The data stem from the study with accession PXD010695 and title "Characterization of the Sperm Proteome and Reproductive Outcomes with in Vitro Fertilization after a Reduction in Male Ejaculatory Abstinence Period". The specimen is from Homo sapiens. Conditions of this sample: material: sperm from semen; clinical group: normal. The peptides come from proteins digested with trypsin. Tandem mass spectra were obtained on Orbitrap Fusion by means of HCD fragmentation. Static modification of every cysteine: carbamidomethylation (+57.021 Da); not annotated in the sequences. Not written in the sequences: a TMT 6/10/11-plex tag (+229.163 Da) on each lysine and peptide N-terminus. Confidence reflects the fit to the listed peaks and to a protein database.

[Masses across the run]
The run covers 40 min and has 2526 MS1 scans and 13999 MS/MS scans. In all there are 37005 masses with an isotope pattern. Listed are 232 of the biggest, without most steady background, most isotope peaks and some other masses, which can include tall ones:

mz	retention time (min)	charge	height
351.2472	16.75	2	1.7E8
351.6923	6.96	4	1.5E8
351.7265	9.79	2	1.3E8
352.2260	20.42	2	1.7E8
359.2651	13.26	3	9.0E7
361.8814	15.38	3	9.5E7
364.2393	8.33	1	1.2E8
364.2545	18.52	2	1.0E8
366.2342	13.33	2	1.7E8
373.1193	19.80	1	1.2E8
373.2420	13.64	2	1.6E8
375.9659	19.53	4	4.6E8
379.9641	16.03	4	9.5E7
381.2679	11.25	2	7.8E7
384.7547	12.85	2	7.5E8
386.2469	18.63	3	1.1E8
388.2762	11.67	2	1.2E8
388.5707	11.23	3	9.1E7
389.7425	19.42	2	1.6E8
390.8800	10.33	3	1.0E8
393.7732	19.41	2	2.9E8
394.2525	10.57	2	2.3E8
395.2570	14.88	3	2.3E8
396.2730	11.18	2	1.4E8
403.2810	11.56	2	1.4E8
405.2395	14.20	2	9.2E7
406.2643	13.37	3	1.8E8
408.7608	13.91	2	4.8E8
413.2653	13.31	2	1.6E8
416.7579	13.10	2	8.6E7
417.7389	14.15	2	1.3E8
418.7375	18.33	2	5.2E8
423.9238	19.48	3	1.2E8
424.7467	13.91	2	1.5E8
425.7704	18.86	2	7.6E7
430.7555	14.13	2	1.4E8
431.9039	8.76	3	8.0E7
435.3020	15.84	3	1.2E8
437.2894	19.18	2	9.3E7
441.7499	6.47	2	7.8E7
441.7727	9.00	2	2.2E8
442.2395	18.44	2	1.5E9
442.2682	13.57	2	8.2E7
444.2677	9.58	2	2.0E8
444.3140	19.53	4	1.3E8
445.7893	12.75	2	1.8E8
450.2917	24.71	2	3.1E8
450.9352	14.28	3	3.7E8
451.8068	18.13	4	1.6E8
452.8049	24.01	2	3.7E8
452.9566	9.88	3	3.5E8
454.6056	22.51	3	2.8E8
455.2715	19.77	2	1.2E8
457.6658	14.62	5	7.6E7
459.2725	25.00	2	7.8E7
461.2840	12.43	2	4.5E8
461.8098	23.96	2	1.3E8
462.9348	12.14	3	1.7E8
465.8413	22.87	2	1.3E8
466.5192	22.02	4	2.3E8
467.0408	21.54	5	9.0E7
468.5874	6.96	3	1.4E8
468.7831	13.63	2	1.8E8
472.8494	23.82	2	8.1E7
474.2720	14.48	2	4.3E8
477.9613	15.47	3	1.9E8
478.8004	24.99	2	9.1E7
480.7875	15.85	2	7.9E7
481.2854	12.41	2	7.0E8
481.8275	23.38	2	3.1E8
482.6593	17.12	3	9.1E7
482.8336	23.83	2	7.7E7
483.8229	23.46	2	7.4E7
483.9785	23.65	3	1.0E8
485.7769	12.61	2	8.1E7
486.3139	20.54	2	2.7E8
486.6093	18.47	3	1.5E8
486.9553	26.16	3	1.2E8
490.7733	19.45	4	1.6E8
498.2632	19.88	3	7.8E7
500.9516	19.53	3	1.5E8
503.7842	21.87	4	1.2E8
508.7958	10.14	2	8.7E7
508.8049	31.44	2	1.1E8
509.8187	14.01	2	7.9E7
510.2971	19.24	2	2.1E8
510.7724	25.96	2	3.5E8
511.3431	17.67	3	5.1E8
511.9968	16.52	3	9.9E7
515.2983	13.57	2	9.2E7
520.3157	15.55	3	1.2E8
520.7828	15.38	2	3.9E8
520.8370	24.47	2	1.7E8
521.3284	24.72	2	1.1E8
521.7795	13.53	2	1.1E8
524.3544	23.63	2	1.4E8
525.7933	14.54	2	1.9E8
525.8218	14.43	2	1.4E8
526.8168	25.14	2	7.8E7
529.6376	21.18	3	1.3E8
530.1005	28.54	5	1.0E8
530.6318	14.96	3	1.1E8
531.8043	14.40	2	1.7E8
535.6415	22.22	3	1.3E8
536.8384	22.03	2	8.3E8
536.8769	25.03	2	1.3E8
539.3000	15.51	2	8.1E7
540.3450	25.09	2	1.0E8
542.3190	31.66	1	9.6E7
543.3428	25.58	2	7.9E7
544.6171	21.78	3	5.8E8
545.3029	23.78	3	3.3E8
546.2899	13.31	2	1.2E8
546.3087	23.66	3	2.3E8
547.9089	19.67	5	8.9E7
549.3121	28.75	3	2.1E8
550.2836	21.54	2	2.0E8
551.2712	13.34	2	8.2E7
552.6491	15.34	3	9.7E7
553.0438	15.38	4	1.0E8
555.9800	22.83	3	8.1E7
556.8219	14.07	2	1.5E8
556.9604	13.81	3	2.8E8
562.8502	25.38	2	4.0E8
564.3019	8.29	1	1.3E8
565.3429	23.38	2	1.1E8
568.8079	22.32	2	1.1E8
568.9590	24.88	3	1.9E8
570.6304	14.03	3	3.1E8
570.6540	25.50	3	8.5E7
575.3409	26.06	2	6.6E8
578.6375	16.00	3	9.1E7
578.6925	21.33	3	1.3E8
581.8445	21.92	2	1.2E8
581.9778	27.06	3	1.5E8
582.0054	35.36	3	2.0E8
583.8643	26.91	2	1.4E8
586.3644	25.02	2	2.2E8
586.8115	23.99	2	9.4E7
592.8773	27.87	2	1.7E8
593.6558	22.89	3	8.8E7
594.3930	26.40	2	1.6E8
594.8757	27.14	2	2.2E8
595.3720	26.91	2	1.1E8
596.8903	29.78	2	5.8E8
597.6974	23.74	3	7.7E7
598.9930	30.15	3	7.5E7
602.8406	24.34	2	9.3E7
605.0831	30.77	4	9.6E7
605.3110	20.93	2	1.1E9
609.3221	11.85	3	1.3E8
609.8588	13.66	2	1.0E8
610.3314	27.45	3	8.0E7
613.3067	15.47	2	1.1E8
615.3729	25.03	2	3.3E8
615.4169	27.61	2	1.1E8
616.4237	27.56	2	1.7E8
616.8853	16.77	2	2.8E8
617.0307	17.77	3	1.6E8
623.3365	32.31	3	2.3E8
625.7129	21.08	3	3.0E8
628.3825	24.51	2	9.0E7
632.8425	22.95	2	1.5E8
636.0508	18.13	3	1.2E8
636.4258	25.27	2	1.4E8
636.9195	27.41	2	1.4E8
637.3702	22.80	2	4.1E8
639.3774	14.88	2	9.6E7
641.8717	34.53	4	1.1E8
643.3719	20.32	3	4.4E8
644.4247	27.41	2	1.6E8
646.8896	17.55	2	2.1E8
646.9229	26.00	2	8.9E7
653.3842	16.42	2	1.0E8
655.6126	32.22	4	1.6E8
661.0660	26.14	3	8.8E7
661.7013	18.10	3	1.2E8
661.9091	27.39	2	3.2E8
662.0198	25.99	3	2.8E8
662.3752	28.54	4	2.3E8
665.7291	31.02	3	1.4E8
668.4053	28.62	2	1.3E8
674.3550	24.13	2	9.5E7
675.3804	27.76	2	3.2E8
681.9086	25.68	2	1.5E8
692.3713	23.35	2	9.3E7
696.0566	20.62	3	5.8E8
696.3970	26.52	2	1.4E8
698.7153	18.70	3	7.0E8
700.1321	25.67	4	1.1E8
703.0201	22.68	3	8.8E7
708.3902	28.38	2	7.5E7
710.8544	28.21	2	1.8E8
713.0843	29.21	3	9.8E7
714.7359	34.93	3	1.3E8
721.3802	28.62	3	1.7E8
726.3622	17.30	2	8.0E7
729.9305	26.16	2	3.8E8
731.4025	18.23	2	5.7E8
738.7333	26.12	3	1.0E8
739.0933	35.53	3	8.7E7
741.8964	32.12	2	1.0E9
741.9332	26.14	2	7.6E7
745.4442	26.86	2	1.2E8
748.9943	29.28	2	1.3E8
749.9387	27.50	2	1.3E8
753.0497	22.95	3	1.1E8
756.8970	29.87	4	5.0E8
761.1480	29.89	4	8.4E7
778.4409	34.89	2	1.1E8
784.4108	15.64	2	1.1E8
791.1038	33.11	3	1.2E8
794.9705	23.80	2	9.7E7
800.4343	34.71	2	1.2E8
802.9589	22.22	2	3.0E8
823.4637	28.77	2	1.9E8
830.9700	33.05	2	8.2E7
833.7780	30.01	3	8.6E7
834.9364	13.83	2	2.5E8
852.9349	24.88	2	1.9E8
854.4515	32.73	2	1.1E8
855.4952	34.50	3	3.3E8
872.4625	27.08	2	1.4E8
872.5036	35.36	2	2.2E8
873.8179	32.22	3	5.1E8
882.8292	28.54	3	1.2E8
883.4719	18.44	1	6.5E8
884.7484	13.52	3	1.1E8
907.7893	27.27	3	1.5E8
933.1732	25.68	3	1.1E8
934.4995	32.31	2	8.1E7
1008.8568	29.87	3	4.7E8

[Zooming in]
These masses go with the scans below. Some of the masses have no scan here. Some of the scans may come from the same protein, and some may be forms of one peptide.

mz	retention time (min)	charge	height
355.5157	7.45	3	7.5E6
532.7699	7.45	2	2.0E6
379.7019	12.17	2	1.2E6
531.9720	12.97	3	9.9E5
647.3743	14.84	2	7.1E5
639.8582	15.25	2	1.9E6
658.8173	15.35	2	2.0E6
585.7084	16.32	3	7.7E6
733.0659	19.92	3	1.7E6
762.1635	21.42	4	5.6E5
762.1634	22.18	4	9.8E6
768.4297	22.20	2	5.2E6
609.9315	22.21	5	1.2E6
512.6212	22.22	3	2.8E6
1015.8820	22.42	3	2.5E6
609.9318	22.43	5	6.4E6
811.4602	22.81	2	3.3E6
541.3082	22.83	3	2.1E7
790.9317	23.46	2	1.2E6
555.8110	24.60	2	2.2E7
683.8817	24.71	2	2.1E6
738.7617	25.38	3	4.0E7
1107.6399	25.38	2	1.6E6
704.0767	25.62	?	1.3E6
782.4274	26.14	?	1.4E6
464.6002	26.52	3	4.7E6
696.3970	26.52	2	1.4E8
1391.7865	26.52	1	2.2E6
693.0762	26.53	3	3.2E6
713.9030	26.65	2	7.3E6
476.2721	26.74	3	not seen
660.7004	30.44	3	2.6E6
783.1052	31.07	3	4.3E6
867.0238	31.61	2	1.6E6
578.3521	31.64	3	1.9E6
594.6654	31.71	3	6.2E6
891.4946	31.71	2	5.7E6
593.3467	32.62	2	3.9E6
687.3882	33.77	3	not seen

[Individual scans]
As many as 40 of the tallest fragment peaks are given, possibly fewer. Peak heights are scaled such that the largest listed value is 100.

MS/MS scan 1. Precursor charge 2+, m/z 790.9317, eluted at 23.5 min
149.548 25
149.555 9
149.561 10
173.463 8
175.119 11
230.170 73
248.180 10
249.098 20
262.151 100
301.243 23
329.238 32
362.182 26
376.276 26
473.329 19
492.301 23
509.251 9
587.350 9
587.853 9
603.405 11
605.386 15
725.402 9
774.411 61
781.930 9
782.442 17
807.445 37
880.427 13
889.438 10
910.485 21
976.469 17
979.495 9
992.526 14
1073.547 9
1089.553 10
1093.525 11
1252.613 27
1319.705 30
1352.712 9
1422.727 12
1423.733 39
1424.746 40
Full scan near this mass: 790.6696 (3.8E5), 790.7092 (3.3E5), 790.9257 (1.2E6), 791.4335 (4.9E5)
Possible peptides:
  VYISN[Deamidated]GQVLDSR (confidence 99%)
Source protein: Selenoprotein K (SELENOK, Q9Y6D0)
Peak assignments: [(175.119, "y1"), (230.170, "whole tag"), (262.151, "y2"), (301.243, "a1"), (329.238, "b1"), (492.301, "b2"), (605.386, "b3"), (774.411, "y7"), (781.930, "parent-H2O++"), (807.445, "b5"), (889.438, "y8"), (976.469, "y9"), (992.526, "b7"), (1089.553, "y10"), (1252.613, "y11"), (1319.705, "b10")]

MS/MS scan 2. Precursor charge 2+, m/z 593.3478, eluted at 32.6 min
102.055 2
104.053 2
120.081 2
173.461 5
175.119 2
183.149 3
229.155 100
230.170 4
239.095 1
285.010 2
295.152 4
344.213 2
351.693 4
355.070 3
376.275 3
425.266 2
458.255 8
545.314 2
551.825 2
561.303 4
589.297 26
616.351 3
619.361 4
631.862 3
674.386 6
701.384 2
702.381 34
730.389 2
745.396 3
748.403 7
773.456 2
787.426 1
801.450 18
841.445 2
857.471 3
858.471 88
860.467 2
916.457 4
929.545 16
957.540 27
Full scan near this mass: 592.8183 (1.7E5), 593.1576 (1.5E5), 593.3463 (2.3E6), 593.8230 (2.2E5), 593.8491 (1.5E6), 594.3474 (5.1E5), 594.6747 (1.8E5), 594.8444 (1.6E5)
Possible peptides:
  NNMIVGVPI (confidence 99%)
Source protein: Glutathione S-transferase C-terminal domain-containing protein (GSTCD, Q8NEC7)
Peak assignments: [(104.053, "imm(M)"), (229.155, "y2"), (230.170, "whole tag"), (344.213, "b1"), (458.255, "b2"), (561.303, "a3"), (589.297, "b3"), (674.386, "a4"), (702.381, "b4"), (773.456, "a5"), (801.450, "b5"), (841.445, "b6-NH3"), (858.471, "b6"), (929.545, "a7"), (957.540, "b7")]

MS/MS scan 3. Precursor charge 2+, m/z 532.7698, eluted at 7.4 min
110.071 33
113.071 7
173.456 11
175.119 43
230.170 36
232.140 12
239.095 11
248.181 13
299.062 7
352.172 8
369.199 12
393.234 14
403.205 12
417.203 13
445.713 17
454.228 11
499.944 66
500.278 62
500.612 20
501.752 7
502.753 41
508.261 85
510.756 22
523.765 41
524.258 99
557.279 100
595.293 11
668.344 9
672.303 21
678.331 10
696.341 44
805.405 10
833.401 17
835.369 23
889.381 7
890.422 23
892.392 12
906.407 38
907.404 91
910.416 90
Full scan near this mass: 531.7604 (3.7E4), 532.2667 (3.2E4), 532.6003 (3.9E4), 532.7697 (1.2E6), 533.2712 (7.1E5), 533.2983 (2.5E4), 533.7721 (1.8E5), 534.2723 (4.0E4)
Possible peptides:
  YDSTHGR (confidence 99%)
Source protein: Glyceraldehyde-3-phosphate dehydrogenase, testis-specific (GAPDHS, O14556)
Peak assignments: [(110.071, "imm(H)"), (175.119, "y1"), (230.170, "whole tag"), (232.140, "y2"), (352.172, "y3-NH3"), (369.199, "y3"), (393.234, "b1"), (417.203, "b5++"), (445.713, "b6++"), (508.261, "b2"), (523.765, "parent-H2O++"), (524.258, "parent-NH3++"), (557.279, "y5"), (595.293, "b3"), (668.344, "a4"), (672.303, "y6"), (678.331, "b4-H2O"), (696.341, "b4"), (805.405, "a5"), (833.401, "b5"), (890.422, "b6")]

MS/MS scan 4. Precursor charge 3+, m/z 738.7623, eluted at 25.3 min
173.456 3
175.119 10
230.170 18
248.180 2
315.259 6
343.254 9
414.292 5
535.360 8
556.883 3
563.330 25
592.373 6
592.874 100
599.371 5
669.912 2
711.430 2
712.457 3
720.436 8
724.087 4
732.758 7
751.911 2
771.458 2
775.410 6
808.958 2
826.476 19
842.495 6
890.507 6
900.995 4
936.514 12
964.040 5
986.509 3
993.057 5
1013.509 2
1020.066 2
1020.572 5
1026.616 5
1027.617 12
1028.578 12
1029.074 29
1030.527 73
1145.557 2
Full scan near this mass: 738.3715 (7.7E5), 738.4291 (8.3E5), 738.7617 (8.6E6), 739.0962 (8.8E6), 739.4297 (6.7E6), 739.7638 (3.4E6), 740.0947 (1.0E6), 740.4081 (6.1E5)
Possible peptides:
  IAGQLKDPGTPDQFLR (confidence 99%)
Source protein: Sulfotransferase 2B1 (SULT2B1, O00204)
Peak assignments: [(175.119, "y1"), (230.170, "whole tag"), (315.259, "a1"), (343.254, "b1"), (414.292, "b2"), (535.360, "b6++"), (563.330, "y4"), (592.874, "b7++"), (599.371, "b4"), (669.912, "b9++"), (711.430, "b10-H2O++"), (712.457, "b5"), (720.436, "b10++"), (732.758, "parent-H2O+++"), (751.911, "y11++"), (775.410, "y6"), (826.476, "b12++"), (890.507, "b13++"), (900.995, "y14++"), (936.514, "y15++"), (964.040, "b14++"), (1013.509, "y9-NH3"), (1020.572, "b15++"), (1030.527, "y9"), (1145.557, "y10")]

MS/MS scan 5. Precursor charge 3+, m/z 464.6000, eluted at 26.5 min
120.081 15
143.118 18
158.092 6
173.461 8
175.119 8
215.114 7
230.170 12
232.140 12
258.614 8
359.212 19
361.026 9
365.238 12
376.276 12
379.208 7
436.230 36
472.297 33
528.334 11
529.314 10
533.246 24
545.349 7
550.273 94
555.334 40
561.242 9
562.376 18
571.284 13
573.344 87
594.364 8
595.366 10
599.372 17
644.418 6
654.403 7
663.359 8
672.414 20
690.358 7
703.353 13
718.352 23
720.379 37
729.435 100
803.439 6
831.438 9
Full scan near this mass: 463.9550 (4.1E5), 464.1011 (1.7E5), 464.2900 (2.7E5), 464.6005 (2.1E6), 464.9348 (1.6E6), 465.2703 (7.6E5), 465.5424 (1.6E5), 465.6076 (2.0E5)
Possible peptides:
  ELTVGINGFGR (confidence 99%)
Source protein: Glyceraldehyde-3-phosphate dehydrogenase, testis-specific (GAPDHS, O14556)
Peak assignments: [(120.081, "imm(F)"), (158.092, "y1-NH3"), (175.119, "y1"), (215.114, "y2-NH3"), (230.170, "whole tag"), (232.140, "y2"), (359.212, "b1"), (379.208, "y3"), (436.230, "y4"), (472.297, "b2"), (533.246, "y5-NH3"), (545.349, "a3"), (550.273, "y5"), (555.334, "b3-H2O"), (573.344, "b3"), (644.418, "a4"), (654.403, "b4-H2O"), (663.359, "y6"), (672.414, "b4"), (703.353, "y7-NH3"), (720.379, "y7"), (729.435, "b5")]

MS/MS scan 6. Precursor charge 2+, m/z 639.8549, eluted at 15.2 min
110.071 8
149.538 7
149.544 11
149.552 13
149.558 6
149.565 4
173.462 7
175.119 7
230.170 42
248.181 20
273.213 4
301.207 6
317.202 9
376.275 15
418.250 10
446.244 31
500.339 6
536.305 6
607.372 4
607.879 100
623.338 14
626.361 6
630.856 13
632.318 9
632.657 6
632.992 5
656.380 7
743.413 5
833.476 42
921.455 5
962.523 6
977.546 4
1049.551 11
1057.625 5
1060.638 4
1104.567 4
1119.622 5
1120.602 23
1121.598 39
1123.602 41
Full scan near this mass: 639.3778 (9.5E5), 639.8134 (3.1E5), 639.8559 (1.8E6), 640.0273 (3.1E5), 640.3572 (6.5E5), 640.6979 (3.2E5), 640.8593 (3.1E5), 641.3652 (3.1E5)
Possible peptides:
  SEPISCK (confidence 90%)
Source protein: Protein disulfide-isomerase-like protein of the testis (PDILT, Q8N807)
Peak assignments: [(230.170, "whole tag"), (317.202, "b1"), (376.275, "y1"), (418.250, "a2"), (446.244, "b2"), (536.305, "y2"), (623.338, "y3"), (630.856, "parent-H2O++"), (656.380, "b4"), (743.413, "b5"), (833.476, "y5"), (962.523, "y6")]

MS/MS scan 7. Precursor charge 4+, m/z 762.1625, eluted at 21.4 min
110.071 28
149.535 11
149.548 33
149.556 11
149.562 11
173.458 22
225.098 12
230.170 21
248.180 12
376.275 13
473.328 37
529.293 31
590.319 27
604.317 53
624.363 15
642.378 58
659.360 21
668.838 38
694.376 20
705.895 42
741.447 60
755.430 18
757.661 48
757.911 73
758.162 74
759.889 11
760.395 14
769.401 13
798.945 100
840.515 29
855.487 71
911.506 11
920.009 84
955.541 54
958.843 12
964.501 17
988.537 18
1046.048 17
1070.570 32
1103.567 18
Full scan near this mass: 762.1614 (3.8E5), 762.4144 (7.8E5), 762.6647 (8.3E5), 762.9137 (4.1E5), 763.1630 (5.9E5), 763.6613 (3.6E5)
Possible peptides:
  NGQLVVDN[Deamidated]HEISVYQCKEPK (confidence 98%)
Source protein: Glyceraldehyde-3-phosphate dehydrogenase, testis-specific (GAPDHS, O14556)
Peak assignments: [(110.071, "imm(H)"), (230.170, "whole tag"), (376.275, "y1"), (473.328, "y2"), (529.293, "b3"), (604.317, "b9++"), (624.363, "y6++"), (642.378, "b4"), (659.360, "y12+++"), (668.838, "b10++"), (705.895, "y7++"), (741.447, "b5"), (755.430, "y8++"), (757.661, "parent-H2O++++"), (757.911, "parent-NH3++++"), (758.162, "parent-NH3++++ M+1"), (759.889, "b12-H2O++"), (760.395, "b12-H2O++ M+1"), (798.945, "y9++"), (840.515, "b6"), (855.487, "y10++"), (920.009, "y11++"), (955.541, "b7"), (988.537, "y12++"), (1046.048, "y13++"), (1070.570, "b8"), (1103.567, "y14++")]

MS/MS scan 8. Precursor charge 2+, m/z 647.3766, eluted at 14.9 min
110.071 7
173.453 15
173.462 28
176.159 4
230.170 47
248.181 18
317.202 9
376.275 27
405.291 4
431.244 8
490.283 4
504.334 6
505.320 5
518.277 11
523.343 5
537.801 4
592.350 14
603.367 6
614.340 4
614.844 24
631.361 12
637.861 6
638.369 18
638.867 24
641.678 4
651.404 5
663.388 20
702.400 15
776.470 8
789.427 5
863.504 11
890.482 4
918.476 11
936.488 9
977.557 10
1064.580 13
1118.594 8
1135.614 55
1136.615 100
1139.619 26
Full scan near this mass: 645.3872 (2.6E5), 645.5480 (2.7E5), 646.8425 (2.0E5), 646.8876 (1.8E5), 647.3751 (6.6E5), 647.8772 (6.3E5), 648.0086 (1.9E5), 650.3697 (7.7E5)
Possible peptides:
  SNSLASEK (confidence 99%)
Source protein: TBC1 domain family member 4 (TBC1D4, O60343)
Peak assignments: [(230.170, "whole tag"), (317.202, "b1"), (376.275, "y1"), (431.244, "b2"), (490.283, "a3"), (505.320, "y2"), (518.277, "b3"), (592.350, "y3"), (603.367, "a4"), (614.340, "b4-NH3"), (631.361, "b4"), (638.369, "parent-H2O++"), (638.867, "parent-NH3++"), (663.388, "y4"), (702.400, "b5"), (776.470, "y5"), (789.427, "b6"), (863.504, "y6"), (890.482, "a7"), (918.476, "b7")]

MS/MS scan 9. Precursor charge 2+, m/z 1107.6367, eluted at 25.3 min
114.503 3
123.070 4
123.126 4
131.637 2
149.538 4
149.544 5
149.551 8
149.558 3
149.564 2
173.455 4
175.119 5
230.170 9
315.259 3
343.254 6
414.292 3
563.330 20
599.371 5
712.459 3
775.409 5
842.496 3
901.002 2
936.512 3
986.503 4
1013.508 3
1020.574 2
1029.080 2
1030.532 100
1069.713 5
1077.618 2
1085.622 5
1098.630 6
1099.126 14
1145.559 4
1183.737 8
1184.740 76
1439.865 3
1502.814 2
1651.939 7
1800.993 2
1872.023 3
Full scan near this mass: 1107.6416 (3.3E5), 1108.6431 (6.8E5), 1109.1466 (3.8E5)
Same neutral mass as scan 4, in a different charge state and at about the same time. Recurring here: scan 4's b15++, y1, y4, y6, y9, y10, y14++ and y15++.
Possible peptides:
  IAGQLKDPGTPDQFLR (confidence 99%)
Source protein: Sulfotransferase 2B1 (SULT2B1, O00204)
Peak assignments: [(175.119, "y1"), (230.170, "whole tag"), (315.259, "a1"), (343.254, "b1"), (414.292, "b2"), (563.330, "y4"), (599.371, "b4"), (712.459, "b5"), (775.409, "y6"), (901.002, "y14++"), (936.512, "y15++"), (1013.508, "y9-NH3"), (1020.574, "b15++"), (1030.532, "y9"), (1069.713, "b6"), (1098.630, "parent-H2O++"), (1099.126, "parent-NH3++"), (1145.559, "y10"), (1184.740, "b7"), (1439.865, "b10"), (1502.814, "y11"), (1651.939, "b12"), (1800.993, "y14"), (1872.023, "y15")]

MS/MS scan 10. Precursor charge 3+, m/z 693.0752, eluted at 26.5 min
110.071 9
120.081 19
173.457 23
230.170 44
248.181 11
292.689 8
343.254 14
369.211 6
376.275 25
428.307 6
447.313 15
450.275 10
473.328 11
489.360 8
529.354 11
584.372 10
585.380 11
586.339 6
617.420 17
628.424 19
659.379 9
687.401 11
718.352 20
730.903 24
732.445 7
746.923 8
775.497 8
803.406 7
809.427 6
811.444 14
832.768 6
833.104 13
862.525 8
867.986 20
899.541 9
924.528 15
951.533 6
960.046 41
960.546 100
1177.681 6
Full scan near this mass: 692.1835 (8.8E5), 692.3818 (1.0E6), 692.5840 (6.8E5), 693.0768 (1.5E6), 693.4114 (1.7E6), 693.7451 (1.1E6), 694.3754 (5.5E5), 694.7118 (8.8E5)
Possible peptides:
  LIECGWKDQLK (confidence 99%)
Source protein: Transcription and mRNA export factor ENY2 (ENY2, Q9NPA8)
Peak assignments: [(230.170, "whole tag"), (343.254, "b1"), (376.275, "y1"), (489.360, "y2"), (585.380, "b3"), (617.420, "y3"), (687.401, "parent-NH3+++"), (730.903, "b8++"), (732.445, "y4"), (746.923, "y8++"), (811.444, "y9++"), (867.986, "y10++")]

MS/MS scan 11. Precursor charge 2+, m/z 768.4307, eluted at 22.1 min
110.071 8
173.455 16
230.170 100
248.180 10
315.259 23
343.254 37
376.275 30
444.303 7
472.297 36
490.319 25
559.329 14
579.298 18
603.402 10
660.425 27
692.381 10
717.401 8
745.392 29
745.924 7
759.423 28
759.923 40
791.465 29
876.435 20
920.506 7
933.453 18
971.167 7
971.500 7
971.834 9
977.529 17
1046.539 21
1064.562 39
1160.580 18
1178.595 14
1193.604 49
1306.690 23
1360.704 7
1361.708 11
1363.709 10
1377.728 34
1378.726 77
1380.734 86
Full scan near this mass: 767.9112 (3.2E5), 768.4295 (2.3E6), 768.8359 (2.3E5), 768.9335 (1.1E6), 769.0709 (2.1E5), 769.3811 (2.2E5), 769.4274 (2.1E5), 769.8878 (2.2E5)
Possible peptides:
  IESGEMGLNK (confidence 99%)
Source protein: EF-hand calcium-binding domain-containing protein 14 (EFCAB14, O75071)
Peak assignments: [(230.170, "whole tag"), (315.259, "a1"), (343.254, "b1"), (376.275, "y1"), (444.303, "a2"), (472.297, "b2"), (490.319, "y2"), (559.329, "b3"), (603.402, "y3"), (660.425, "y4"), (717.401, "a5"), (745.392, "b5"), (759.423, "parent-H2O++"), (759.923, "parent-NH3++"), (791.465, "y5"), (876.435, "b6"), (920.506, "y6"), (933.453, "b7"), (977.529, "y7"), (1046.539, "b8"), (1064.562, "y8"), (1160.580, "b9"), (1193.604, "y9")]

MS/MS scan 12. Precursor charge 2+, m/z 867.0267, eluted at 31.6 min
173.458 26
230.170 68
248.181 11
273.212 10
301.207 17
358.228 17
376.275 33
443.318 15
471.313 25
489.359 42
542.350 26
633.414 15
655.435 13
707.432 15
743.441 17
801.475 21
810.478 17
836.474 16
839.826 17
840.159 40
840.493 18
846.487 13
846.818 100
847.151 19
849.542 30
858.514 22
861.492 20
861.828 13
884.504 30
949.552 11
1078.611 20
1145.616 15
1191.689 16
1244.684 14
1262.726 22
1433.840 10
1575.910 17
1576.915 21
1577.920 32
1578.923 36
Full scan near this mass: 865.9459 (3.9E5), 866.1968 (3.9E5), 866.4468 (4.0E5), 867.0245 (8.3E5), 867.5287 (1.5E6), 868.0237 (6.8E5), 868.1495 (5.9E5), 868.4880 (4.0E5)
Possible peptides:
  AGIALNDNFVKL (confidence 99%)
Source protein: Glyceraldehyde-3-phosphate dehydrogenase, testis-specific (GAPDHS, O14556)
Peak assignments: [(230.170, "whole tag"), (273.212, "a1"), (301.207, "b1"), (358.228, "b2"), (443.318, "a3"), (471.313, "b3"), (489.359, "y2"), (542.350, "b4"), (655.435, "b5"), (801.475, "b11++"), (849.542, "y5"), (858.514, "parent-NH3++"), (884.504, "b7"), (1078.611, "y7"), (1145.616, "b9"), (1191.689, "y8"), (1244.684, "b10"), (1262.726, "y9")]

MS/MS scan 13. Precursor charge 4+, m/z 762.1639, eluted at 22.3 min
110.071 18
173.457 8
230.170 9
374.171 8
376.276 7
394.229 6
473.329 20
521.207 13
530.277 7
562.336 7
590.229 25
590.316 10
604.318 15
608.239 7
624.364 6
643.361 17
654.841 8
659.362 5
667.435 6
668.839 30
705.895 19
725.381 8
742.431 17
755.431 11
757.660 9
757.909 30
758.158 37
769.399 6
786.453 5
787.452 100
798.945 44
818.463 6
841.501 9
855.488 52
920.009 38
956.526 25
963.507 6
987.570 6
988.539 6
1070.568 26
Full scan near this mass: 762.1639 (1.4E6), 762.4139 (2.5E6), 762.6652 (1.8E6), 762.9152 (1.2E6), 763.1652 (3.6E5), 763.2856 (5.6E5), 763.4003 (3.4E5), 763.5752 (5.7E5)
The same precursor as scan 7. A modification may sit on another residue here, which would move the fragments between the two sites. The peaks in common include scan 7's y6++, y7++, y8++, y9++, y10++, y11++, y12++ and y12+++.
Possible peptides:
  N[Deamidated]GQLVVDNHEISVYQCKEPK (confidence 98%)
Source protein: Glyceraldehyde-3-phosphate dehydrogenase, testis-specific (GAPDHS, O14556)
Peak assignments: [(110.071, "imm(H)"), (230.170, "whole tag"), (376.276, "y1"), (473.329, "y2"), (530.277, "b3"), (604.318, "b9++"), (624.364, "y6++"), (643.361, "b4"), (659.362, "y12+++"), (668.839, "b10++"), (705.895, "y7++"), (725.381, "b11++"), (742.431, "b5"), (755.431, "y8++"), (757.660, "parent-H2O++++"), (757.909, "parent-NH3++++"), (758.158, "parent-NH3++++ M+1"), (798.945, "y9++"), (841.501, "b6"), (855.488, "y10++"), (920.009, "y11++"), (956.526, "b7"), (988.539, "y12++"), (1070.568, "b8")]

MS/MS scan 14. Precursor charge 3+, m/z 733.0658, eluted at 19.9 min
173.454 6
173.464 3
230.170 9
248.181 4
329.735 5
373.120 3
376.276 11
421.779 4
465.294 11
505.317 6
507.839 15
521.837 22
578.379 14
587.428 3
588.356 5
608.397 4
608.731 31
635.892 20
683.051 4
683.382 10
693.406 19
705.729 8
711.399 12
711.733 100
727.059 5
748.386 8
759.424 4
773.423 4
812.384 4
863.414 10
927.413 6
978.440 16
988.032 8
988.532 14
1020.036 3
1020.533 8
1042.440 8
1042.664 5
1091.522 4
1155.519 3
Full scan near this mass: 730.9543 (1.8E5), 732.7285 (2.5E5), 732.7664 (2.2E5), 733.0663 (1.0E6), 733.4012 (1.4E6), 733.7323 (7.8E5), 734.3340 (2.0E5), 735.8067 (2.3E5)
Possible peptides:
  KAPSSLIDDCM[Oxidation]EK (confidence 99%)
Source protein: TBC1 domain family member 4 (TBC1D4, O60343)
Peak assignments: [(230.170, "whole tag"), (329.735, "b2++"), (376.276, "y1"), (421.779, "b4++"), (465.294, "b5++"), (505.317, "y2"), (521.837, "b6++"), (578.379, "b7++"), (587.428, "b1"), (588.356, "y3-CH4SO"), (635.892, "b8++"), (693.406, "b9++"), (711.733, "parent-CH4SO+++"), (727.059, "parent-H2O+++"), (748.386, "y4-CH4SO"), (773.423, "b10++"), (812.384, "y4"), (863.414, "y5-CH4SO"), (927.413, "y5"), (978.440, "y6-CH4SO"), (1042.440, "y6"), (1042.664, "b6"), (1091.522, "y7-CH4SO"), (1155.519, "y7")]

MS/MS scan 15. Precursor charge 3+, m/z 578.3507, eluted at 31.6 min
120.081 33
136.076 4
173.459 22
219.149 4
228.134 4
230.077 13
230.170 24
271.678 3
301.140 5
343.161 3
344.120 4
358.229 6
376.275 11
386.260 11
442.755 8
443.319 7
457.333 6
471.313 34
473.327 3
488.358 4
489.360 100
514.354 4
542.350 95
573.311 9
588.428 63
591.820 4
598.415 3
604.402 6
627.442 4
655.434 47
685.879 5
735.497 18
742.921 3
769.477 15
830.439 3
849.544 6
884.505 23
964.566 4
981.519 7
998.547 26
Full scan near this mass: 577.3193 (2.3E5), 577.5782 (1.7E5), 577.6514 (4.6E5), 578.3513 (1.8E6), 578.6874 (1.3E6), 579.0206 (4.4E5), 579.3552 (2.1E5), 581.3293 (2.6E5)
The same neutral mass as scan 12, at another charge and at about the same time. Recurring here: scan 12's b2, b3, b4, b5, b7, y2 and y5.
Possible peptides:
  AGIALNDNFVKL (confidence 99%)
Source protein: Glyceraldehyde-3-phosphate dehydrogenase, testis-specific (GAPDHS, O14556)
Peak assignments: [(120.081, "imm(F)"), (228.134, "internal LN"), (230.077, "internal ND"), (230.170, "whole tag"), (343.161, "internal LND"), (344.120, "internal NDN"), (358.229, "b2"), (443.319, "a3"), (457.333, "internal VK"), (471.313, "b3"), (489.360, "y2"), (514.354, "a4"), (542.350, "b4"), (588.428, "y3"), (604.402, "internal FVK"), (627.442, "a5"), (655.434, "b5"), (735.497, "y4"), (769.477, "b6"), (849.544, "y5"), (884.505, "b7"), (964.566, "y6"), (981.519, "b8-NH3"), (998.547, "b8")]

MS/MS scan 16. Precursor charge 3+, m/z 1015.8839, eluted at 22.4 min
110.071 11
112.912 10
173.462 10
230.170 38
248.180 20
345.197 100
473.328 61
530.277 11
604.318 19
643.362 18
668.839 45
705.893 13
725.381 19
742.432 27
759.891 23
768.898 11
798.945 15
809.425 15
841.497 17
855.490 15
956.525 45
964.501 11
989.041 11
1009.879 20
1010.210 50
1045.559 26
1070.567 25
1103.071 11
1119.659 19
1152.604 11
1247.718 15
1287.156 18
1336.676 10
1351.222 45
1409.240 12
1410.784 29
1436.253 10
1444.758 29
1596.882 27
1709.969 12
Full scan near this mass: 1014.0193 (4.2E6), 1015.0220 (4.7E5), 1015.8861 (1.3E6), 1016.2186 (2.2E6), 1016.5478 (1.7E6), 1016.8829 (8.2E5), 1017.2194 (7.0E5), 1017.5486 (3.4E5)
Same neutral mass as scan 13, in a different charge state and at about the same time. The peaks in common include scan 13's b8, b9++, b10++, b11++, y2, y7++, y9++ and y10++.
Possible peptides:
  N[Deamidated]GQLVVDNHEISVYQCKEPK (confidence 99%)
Source protein: Glyceraldehyde-3-phosphate dehydrogenase, testis-specific (GAPDHS, O14556)
Peak assignments: [(110.071, "imm(H)"), (230.170, "whole tag"), (345.197, "b1"), (473.328, "y2"), (530.277, "b3"), (604.318, "b9++"), (643.362, "b4"), (668.839, "b10++"), (705.893, "y7++"), (725.381, "b11++"), (742.432, "b5"), (759.891, "b12-H2O++"), (768.898, "b12++"), (798.945, "y9++"), (809.425, "b13-H2O++"), (841.497, "b6"), (855.490, "y10++"), (956.525, "b7"), (1009.879, "parent-H2O+++"), (1010.210, "parent-NH3+++"), (1045.559, "y13++"), (1070.567, "b8"), (1103.071, "y14++"), (1119.659, "y5"), (1152.604, "y15++"), (1247.718, "y6"), (1287.156, "b18++"), (1336.676, "b10"), (1351.222, "y19++"), (1410.784, "y7"), (1596.882, "y9"), (1709.969, "y10")]

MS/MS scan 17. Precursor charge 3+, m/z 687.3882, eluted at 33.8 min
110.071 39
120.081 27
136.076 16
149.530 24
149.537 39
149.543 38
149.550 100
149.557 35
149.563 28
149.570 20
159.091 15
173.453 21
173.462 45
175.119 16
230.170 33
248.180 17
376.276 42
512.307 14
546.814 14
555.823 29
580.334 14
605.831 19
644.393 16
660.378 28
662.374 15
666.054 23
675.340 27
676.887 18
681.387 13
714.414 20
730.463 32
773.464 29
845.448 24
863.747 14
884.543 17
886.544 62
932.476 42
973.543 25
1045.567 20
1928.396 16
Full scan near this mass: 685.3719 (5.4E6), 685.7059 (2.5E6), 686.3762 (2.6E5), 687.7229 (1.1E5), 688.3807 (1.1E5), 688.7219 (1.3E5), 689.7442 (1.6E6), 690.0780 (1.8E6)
Possible peptides:
  DITTLLHSLEQGM[Oxidation]K (confidence 99%)
Source protein: E3 ubiquitin-protein ligase TRIM69 (TRIM69, Q86WT6)
Peak assignments: [(110.071, "imm(H)"), (230.170, "whole tag"), (376.276, "y1"), (512.307, "b7++"), (546.814, "b8-H2O++"), (555.823, "b8++"), (580.334, "y3"), (644.393, "y4-CH4SO"), (660.378, "b4"), (666.054, "parent-CH4SO+++"), (676.887, "b10++"), (681.387, "parent-H2O+++"), (773.464, "b5"), (886.544, "b6")]

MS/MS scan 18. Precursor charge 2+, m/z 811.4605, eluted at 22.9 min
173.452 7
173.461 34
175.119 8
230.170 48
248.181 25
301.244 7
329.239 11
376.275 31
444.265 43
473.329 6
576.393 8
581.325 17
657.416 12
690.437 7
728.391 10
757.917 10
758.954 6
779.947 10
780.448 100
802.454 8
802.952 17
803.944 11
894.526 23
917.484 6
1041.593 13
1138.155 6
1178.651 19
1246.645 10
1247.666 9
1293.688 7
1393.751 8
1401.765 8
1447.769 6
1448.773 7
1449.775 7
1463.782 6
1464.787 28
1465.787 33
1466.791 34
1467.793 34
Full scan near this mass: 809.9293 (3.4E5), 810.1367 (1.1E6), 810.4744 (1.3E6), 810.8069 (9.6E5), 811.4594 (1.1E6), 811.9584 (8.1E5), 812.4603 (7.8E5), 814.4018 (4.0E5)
Possible peptides:
  VDHFGFNTVK (confidence 99%)
Source protein: Lysosomal Pro-X carboxypeptidase (PRCP, P42785)
Peak assignments: [(230.170, "whole tag"), (301.244, "a1"), (329.239, "b1"), (376.275, "y1"), (444.265, "b2"), (576.393, "y3"), (581.325, "b3"), (690.437, "y4"), (728.391, "b4"), (802.454, "parent-H2O++"), (802.952, "parent-NH3++"), (894.526, "y6"), (1041.593, "y7"), (1178.651, "y8"), (1246.645, "b9"), (1293.688, "y9")]

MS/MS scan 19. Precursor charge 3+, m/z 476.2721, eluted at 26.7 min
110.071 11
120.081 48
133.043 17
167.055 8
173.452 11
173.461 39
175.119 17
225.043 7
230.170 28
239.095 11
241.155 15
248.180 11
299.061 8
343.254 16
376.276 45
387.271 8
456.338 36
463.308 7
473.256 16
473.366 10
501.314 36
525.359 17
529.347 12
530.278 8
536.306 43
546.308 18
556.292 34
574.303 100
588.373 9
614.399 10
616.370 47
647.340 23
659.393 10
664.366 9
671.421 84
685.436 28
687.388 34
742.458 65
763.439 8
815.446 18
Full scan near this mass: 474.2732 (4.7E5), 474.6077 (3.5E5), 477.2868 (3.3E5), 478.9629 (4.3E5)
Possible peptides:
  LICFQCK (confidence 99%)
Source protein: E3 ubiquitin-protein ligase TRIM69 (TRIM69, Q86WT6)
Peak assignments: [(120.081, "imm(F)"), (133.043, "imm(C(cam))"), (230.170, "whole tag"), (343.254, "b1"), (376.276, "y1"), (456.338, "b2"), (536.306, "y2"), (588.373, "a3"), (616.370, "b3"), (647.340, "y3-NH3"), (664.366, "y3"), (763.439, "b4")]

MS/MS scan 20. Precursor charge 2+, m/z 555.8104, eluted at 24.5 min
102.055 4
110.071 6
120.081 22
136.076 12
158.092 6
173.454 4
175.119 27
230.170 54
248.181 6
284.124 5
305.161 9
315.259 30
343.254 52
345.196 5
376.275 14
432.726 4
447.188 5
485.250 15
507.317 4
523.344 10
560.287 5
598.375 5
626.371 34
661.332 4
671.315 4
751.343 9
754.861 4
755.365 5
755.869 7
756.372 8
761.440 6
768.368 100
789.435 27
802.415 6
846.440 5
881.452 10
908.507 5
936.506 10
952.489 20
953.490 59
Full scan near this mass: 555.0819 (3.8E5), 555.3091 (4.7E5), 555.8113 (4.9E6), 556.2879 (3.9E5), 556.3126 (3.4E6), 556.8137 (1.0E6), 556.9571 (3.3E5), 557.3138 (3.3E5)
Possible peptides:
  LPGEYFR (confidence 99%)
Source protein: Sulfotransferase 2B1 (SULT2B1, O00204)
Peak assignments: [(102.055, "imm(E)"), (120.081, "imm(F)"), (136.076, "imm(Y)"), (158.092, "y1-NH3"), (175.119, "y1"), (230.170, "whole tag"), (284.124, "internal PGE"), (305.161, "y2-NH3"), (315.259, "a1"), (343.254, "b1"), (447.188, "internal PGEY"), (485.250, "y3"), (598.375, "a4"), (626.371, "b4"), (671.315, "y5"), (751.343, "y6-NH3"), (761.440, "a5"), (768.368, "y6"), (789.435, "b5"), (908.507, "a6"), (936.506, "b6")]

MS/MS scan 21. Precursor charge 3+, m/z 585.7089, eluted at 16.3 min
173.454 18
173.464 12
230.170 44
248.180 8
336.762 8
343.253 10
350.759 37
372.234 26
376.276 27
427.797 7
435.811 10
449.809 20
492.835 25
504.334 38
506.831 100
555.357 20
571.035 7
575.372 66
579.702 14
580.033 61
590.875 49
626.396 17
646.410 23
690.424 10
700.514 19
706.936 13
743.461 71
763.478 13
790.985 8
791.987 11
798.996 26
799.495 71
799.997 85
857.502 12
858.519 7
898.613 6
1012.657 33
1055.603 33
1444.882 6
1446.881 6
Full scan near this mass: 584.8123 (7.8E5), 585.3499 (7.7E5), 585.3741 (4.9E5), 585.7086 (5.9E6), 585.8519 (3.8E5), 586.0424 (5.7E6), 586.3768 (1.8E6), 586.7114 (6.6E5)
Possible peptides:
  LKPTNPAAQK (confidence 99%)
Source protein: Nuclear pore complex protein Nup98-Nup96 (NUP98, P52948)
Peak assignments: [(230.170, "whole tag"), (343.253, "b1"), (350.759, "b2++"), (372.234, "y5++"), (376.276, "y1"), (449.809, "b4++"), (504.334, "y2"), (506.831, "b5++"), (555.357, "b6++"), (575.372, "y3"), (579.702, "parent-H2O+++"), (580.033, "parent-NH3+++"), (590.875, "b7++"), (626.396, "b8++"), (646.410, "y4"), (690.424, "b9++"), (700.514, "b2"), (706.936, "y9++"), (743.461, "y5"), (857.502, "y6"), (898.613, "b4"), (1012.657, "b5"), (1055.603, "y8")]

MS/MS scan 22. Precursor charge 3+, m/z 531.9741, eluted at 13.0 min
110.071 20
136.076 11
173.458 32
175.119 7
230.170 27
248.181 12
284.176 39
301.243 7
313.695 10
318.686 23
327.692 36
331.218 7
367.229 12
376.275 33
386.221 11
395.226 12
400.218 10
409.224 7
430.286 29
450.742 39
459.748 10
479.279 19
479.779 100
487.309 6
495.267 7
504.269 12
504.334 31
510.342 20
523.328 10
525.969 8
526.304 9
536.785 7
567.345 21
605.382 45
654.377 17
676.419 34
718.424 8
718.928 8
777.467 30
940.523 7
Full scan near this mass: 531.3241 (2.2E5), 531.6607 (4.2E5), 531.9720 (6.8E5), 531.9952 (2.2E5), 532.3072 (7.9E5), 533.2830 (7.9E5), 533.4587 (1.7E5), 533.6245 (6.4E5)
Possible peptides:
  TVHSYTATQK (confidence 99%)
Source protein: Glyceraldehyde-3-phosphate dehydrogenase, testis-specific (GAPDHS, O14556)
Peak assignments: [(110.071, "imm(H)"), (136.076, "imm(Y)"), (230.170, "whole tag"), (284.176, "b3++"), (318.686, "b4-H2O++"), (327.692, "b4++"), (331.218, "b1"), (376.275, "y1"), (400.218, "b5-H2O++"), (409.224, "b5++"), (430.286, "b2"), (450.742, "b6-H2O++"), (459.748, "b6++"), (487.309, "y2-NH3"), (495.267, "b7++"), (504.334, "y2"), (525.969, "parent-H2O+++"), (526.304, "parent-H2O+++ M+1"), (536.785, "b8-H2O++"), (567.345, "b3"), (605.382, "y3"), (654.377, "b4"), (676.419, "y4"), (777.467, "y5"), (940.523, "y6")]

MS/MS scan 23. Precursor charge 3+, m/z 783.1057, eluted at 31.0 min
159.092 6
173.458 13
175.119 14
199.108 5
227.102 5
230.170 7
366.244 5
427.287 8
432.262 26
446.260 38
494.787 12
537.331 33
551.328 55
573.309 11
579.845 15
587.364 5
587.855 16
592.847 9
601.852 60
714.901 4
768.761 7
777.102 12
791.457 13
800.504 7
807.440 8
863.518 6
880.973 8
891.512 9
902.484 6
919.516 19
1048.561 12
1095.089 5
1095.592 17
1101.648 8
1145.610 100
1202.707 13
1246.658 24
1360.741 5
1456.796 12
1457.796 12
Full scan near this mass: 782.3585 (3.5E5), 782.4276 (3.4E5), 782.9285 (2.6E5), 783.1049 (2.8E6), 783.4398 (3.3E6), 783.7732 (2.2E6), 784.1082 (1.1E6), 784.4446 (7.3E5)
Possible peptides:
  KGSCPLTPEQGFWLLR (confidence 99%)
Source protein: E3 ubiquitin-protein ligase TRIM69 (TRIM69, Q86WT6)
Peak assignments: [(159.092, "imm(W)"), (175.119, "y1"), (199.108, "internal TP"), (227.102, "internal PE"), (230.170, "whole tag"), (366.244, "b3++"), (446.260, "b4++"), (494.787, "b5++"), (551.328, "b6++"), (573.309, "y9++"), (587.364, "y4"), (592.847, "b7-H2O++"), (601.852, "b7++"), (714.901, "b9++"), (777.102, "parent-H2O+++"), (791.457, "y6"), (807.440, "b11++"), (863.518, "a4"), (880.973, "b12++"), (891.512, "b4"), (902.484, "y7-NH3"), (919.516, "y7"), (1048.561, "y8"), (1101.648, "b6"), (1145.610, "y9"), (1202.707, "b7"), (1246.658, "y10"), (1456.796, "y12"), (1457.796, "y12 M+1")]

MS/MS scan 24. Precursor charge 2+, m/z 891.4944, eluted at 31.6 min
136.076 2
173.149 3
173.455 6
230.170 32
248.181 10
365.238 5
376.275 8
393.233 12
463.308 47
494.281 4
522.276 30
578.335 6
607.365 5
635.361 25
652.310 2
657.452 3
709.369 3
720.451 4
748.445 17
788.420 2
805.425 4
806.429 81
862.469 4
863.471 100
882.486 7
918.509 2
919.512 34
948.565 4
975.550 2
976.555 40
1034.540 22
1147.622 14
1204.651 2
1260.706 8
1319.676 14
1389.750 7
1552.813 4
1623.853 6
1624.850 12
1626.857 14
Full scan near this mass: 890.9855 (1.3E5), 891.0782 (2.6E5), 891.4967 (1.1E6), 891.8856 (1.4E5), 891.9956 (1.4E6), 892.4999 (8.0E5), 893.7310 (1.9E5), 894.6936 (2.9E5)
Possible peptides:
  YELIDIPMDSK (confidence 99%)
Source protein: Sperm-associated microtubule inner protein 4 (SPMIP4, Q8N865)
Peak assignments: [(136.076, "imm(Y)"), (230.170, "whole tag"), (365.238, "a1"), (376.275, "y1"), (393.233, "b1"), (463.308, "y2"), (494.281, "a2"), (522.276, "b2"), (578.335, "y3"), (607.365, "a3"), (635.361, "b3"), (709.369, "y4"), (720.451, "a4"), (748.445, "b4"), (788.420, "y5-H2O"), (806.429, "y5"), (863.471, "b5"), (882.486, "parent-H2O++"), (919.512, "y6"), (948.565, "a6"), (976.555, "b6"), (1034.540, "y7"), (1147.622, "y8"), (1204.651, "b8"), (1260.706, "y9"), (1319.676, "b9"), (1389.750, "y10")]

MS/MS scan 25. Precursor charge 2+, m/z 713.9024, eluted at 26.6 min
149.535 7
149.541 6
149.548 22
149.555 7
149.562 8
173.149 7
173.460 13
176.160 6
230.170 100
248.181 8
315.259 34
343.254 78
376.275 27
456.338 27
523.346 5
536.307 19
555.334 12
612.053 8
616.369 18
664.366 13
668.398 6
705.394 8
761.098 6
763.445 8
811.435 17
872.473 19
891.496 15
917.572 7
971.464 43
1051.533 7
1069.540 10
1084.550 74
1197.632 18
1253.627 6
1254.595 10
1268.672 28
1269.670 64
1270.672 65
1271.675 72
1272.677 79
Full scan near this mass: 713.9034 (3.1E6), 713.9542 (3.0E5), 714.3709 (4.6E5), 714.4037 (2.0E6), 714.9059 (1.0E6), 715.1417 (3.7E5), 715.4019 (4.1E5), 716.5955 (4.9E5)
The same neutral mass as scan 19, in a different charge state and at about the same time. The peaks in common include scan 19's b1, b2, b3, b4, y1, y2 and y3.
Possible peptides:
  LICFQCK (confidence 99%)
Source protein: E3 ubiquitin-protein ligase TRIM69 (TRIM69, Q86WT6)
Peak assignments: [(230.170, "whole tag"), (315.259, "a1"), (343.254, "b1"), (376.275, "y1"), (456.338, "b2"), (536.307, "y2"), (616.369, "b3"), (664.366, "y3"), (705.394, "parent-NH3++"), (763.445, "b4"), (811.435, "y4"), (891.496, "b5"), (971.464, "y5"), (1051.533, "b6"), (1084.550, "y6")]

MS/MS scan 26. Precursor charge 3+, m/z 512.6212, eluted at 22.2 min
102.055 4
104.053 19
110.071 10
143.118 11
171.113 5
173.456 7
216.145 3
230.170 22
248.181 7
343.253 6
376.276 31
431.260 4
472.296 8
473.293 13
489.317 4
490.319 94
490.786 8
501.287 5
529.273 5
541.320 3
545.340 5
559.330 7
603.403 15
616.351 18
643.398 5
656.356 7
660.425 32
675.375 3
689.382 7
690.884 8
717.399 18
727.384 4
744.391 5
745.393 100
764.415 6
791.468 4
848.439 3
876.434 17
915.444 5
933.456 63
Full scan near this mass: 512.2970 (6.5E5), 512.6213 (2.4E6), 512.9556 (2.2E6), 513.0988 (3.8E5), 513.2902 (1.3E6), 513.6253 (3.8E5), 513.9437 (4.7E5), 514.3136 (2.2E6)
The same neutral mass as scan 11, at another charge and at about the same time. Shared peaks include that scan's b5, b6, b7, y1, y2, y3, y4 and y5.
Possible peptides:
  IESGEMGLNK (confidence 99%)
Source protein: EF-hand calcium-binding domain-containing protein 14 (EFCAB14, O75071)
Peak assignments: [(102.055, "imm(E)"), (104.053, "imm(M)"), (143.118, "internal GL-CO"), (171.113, "internal GL"), (230.170, "whole tag"), (343.253, "b1"), (376.276, "y1"), (472.296, "b2"), (473.293, "y2-NH3"), (490.319, "y2"), (541.320, "b3-H2O"), (559.330, "b3"), (603.403, "y3"), (616.351, "b4"), (643.398, "y4-NH3"), (660.425, "y4"), (717.399, "a5"), (727.384, "b5-H2O"), (745.393, "b5"), (791.468, "y5"), (848.439, "a6"), (876.434, "b6"), (915.444, "b7-H2O"), (933.456, "b7")]

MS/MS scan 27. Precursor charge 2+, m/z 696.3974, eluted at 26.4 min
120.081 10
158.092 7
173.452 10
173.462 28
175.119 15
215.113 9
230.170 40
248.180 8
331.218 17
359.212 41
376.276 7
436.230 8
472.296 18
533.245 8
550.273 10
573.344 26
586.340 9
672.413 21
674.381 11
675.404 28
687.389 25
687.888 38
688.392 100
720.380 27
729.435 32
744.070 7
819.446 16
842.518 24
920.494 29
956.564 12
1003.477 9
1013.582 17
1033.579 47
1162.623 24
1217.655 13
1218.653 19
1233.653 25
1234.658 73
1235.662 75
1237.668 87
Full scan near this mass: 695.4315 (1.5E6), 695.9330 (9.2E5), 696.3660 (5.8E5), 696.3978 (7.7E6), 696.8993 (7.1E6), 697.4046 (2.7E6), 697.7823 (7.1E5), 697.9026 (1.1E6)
Same neutral mass as scan 5, at another charge and at about the same time. Recurring here: that scan's b2, b3, b4, b5, y1, y4, y5 and y7.
Possible peptides:
  ELTVGINGFGR (confidence 99%)
Source protein: Glyceraldehyde-3-phosphate dehydrogenase, testis-specific (GAPDHS, O14556)
Peak assignments: [(120.081, "imm(F)"), (158.092, "y1-NH3"), (175.119, "y1"), (215.113, "y2-NH3"), (230.170, "whole tag"), (331.218, "a1"), (359.212, "b1"), (436.230, "y4"), (472.296, "b2"), (533.245, "y5-NH3"), (550.273, "y5"), (573.344, "b3"), (672.413, "b4"), (687.389, "parent-H2O++"), (687.888, "parent-NH3++"), (720.380, "y7"), (729.435, "b5"), (819.446, "y8"), (842.518, "b6"), (920.494, "y9"), (956.564, "b7"), (1013.582, "b8"), (1033.579, "y10")]

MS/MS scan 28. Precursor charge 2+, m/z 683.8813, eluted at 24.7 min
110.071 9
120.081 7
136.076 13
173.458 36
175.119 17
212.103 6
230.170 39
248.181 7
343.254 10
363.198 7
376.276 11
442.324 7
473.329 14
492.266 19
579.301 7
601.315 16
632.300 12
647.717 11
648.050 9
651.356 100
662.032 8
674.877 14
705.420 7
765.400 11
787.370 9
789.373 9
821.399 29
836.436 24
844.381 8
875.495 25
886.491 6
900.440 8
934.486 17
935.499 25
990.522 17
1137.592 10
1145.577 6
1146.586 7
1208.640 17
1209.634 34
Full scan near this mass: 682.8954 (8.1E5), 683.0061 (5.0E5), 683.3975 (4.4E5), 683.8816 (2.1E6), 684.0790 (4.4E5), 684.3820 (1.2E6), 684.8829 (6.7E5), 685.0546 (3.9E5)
Possible peptides:
  FDSSVAVLGSR (confidence 99%)
Source protein: E3 ubiquitin-protein ligase TRIM69 (TRIM69, Q86WT6)
Peak assignments: [(120.081, "imm(F)"), (175.119, "y1"), (230.170, "whole tag"), (492.266, "b2"), (579.301, "b3"), (674.877, "parent-H2O++"), (765.400, "b5"), (836.436, "b6"), (875.495, "y9"), (935.499, "b7"), (990.522, "y10")]

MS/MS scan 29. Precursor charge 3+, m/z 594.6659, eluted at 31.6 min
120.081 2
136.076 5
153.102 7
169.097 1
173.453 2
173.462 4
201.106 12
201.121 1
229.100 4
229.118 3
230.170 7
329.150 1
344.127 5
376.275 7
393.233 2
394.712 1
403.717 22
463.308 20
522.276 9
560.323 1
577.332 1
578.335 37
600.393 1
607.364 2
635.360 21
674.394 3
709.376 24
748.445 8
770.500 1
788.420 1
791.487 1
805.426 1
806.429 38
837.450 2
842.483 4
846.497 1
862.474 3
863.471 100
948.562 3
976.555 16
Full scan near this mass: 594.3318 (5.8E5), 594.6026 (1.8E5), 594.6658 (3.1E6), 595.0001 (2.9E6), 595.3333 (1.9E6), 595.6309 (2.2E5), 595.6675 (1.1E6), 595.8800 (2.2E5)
Same neutral mass as scan 24, in a different charge state and at about the same time. The peaks in common include that scan's b4, b5, b6, y1, y2, y3, y4 and y5.
Possible peptides:
  YELIDIPMDSK (confidence 99%)
Source protein: Sperm-associated microtubule inner protein 4 (SPMIP4, Q8N865)
Peak assignments: [(136.076, "imm(Y)"), (201.106, "internal PM-CO"), (201.121, "internal ID-CO"), (229.100, "internal PM"), (229.118, "internal ID"), (230.170, "whole tag"), (344.127, "internal PMD"), (376.275, "y1"), (393.233, "b1"), (394.712, "y5-H2O++"), (403.717, "y5++"), (463.308, "y2"), (522.276, "b2"), (560.323, "y3-H2O"), (578.335, "y3"), (607.364, "a3"), (635.360, "b3"), (709.376, "y4"), (748.445, "b4"), (788.420, "y5-H2O"), (806.429, "y5"), (863.471, "b5"), (948.562, "a6"), (976.555, "b6")]

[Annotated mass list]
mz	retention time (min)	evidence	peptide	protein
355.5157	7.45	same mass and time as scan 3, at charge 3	YDSTHGR	GAPDHS
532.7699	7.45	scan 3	YDSTHGR	GAPDHS
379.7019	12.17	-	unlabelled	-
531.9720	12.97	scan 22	TVHSYTATQK	GAPDHS
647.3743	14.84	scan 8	SNSLASEK	TBC1D4
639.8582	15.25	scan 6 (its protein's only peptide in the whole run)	SEPISCK	PDILT (rests on one peptide)
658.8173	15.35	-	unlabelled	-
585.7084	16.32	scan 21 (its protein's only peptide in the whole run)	LKPTNPAAQK	NUP98 (rests on one peptide)
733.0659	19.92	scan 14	KAPSSLIDDCM[Oxidation]EK	TBC1D4
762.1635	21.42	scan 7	NGQLVVDN[Deamidated]HEISVYQCKEPK	GAPDHS
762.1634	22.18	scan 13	N[Deamidated]GQLVVDNHEISVYQCKEPK	GAPDHS
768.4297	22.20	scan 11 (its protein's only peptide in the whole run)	IESGEMGLNK	EFCAB14 (rests on one peptide)
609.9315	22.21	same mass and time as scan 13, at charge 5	N[Deamidated]GQLVVDNHEISVYQCKEPK	GAPDHS
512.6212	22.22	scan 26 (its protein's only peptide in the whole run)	IESGEMGLNK	EFCAB14 (rests on one peptide)
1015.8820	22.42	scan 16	N[Deamidated]GQLVVDNHEISVYQCKEPK	GAPDHS
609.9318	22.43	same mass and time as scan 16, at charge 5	N[Deamidated]GQLVVDNHEISVYQCKEPK	GAPDHS
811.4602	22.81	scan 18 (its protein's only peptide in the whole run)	VDHFGFNTVK	PRCP (rests on one peptide)
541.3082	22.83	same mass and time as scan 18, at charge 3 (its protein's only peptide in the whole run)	VDHFGFNTVK	PRCP (rests on one peptide)
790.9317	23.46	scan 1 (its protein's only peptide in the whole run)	VYISN[Deamidated]GQVLDSR	SELENOK (rests on one peptide)
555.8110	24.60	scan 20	LPGEYFR	SULT2B1
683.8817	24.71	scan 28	FDSSVAVLGSR	TRIM69
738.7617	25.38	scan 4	IAGQLKDPGTPDQFLR	SULT2B1
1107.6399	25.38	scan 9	IAGQLKDPGTPDQFLR	SULT2B1
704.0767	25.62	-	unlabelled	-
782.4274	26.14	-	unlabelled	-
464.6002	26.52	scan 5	ELTVGINGFGR	GAPDHS
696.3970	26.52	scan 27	ELTVGINGFGR	GAPDHS
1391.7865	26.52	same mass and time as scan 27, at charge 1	ELTVGINGFGR	GAPDHS
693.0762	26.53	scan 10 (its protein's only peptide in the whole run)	LIECGWKDQLK	ENY2 (rests on one peptide)
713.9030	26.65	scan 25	LICFQCK	TRIM69
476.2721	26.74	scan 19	LICFQCK	TRIM69
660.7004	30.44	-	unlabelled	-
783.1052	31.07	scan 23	KGSCPLTPEQGFWLLR	TRIM69
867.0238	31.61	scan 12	AGIALNDNFVKL	GAPDHS
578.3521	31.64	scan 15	AGIALNDNFVKL	GAPDHS
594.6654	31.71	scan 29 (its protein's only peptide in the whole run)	YELIDIPMDSK	SPMIP4 (rests on one peptide)
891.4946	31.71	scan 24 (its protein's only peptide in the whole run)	YELIDIPMDSK	SPMIP4 (rests on one peptide)
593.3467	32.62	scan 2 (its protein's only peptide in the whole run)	NNMIVGVPI	GSTCD (rests on one peptide)
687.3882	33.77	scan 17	DITTLLHSLEQGM[Oxidation]K	TRIM69

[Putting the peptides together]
- Scans 3, 5, 7, 12, 13, 15, 16, 22 and 27: 5 peptides of Glyceraldehyde-3-phosphate dehydrogenase, testis-specific (GAPDHS, O14556). These scans cover residues 75-85, 120-126, 135-154, 249-258 and 371-382 of its 408 residues.
- Scans 4, 9 and 20: 2 peptides of Sulfotransferase 2B1 (SULT2B1, O00204). These scans cover residues 27-33 and 162-177 of its 365 residues.
- Scans 8 and 14: 2 peptides of TBC1 domain family member 4 (TBC1D4, O60343). These scans cover residues 216-228 and 595-602 of its 1298 residues.
- Scans 17, 19, 23, 25 and 28: 4 peptides of E3 ubiquitin-protein ligase TRIM69 (TRIM69, Q86WT6). These scans cover residues 132-138, 272-285, 361-371 and 402-417 of its 500 residues.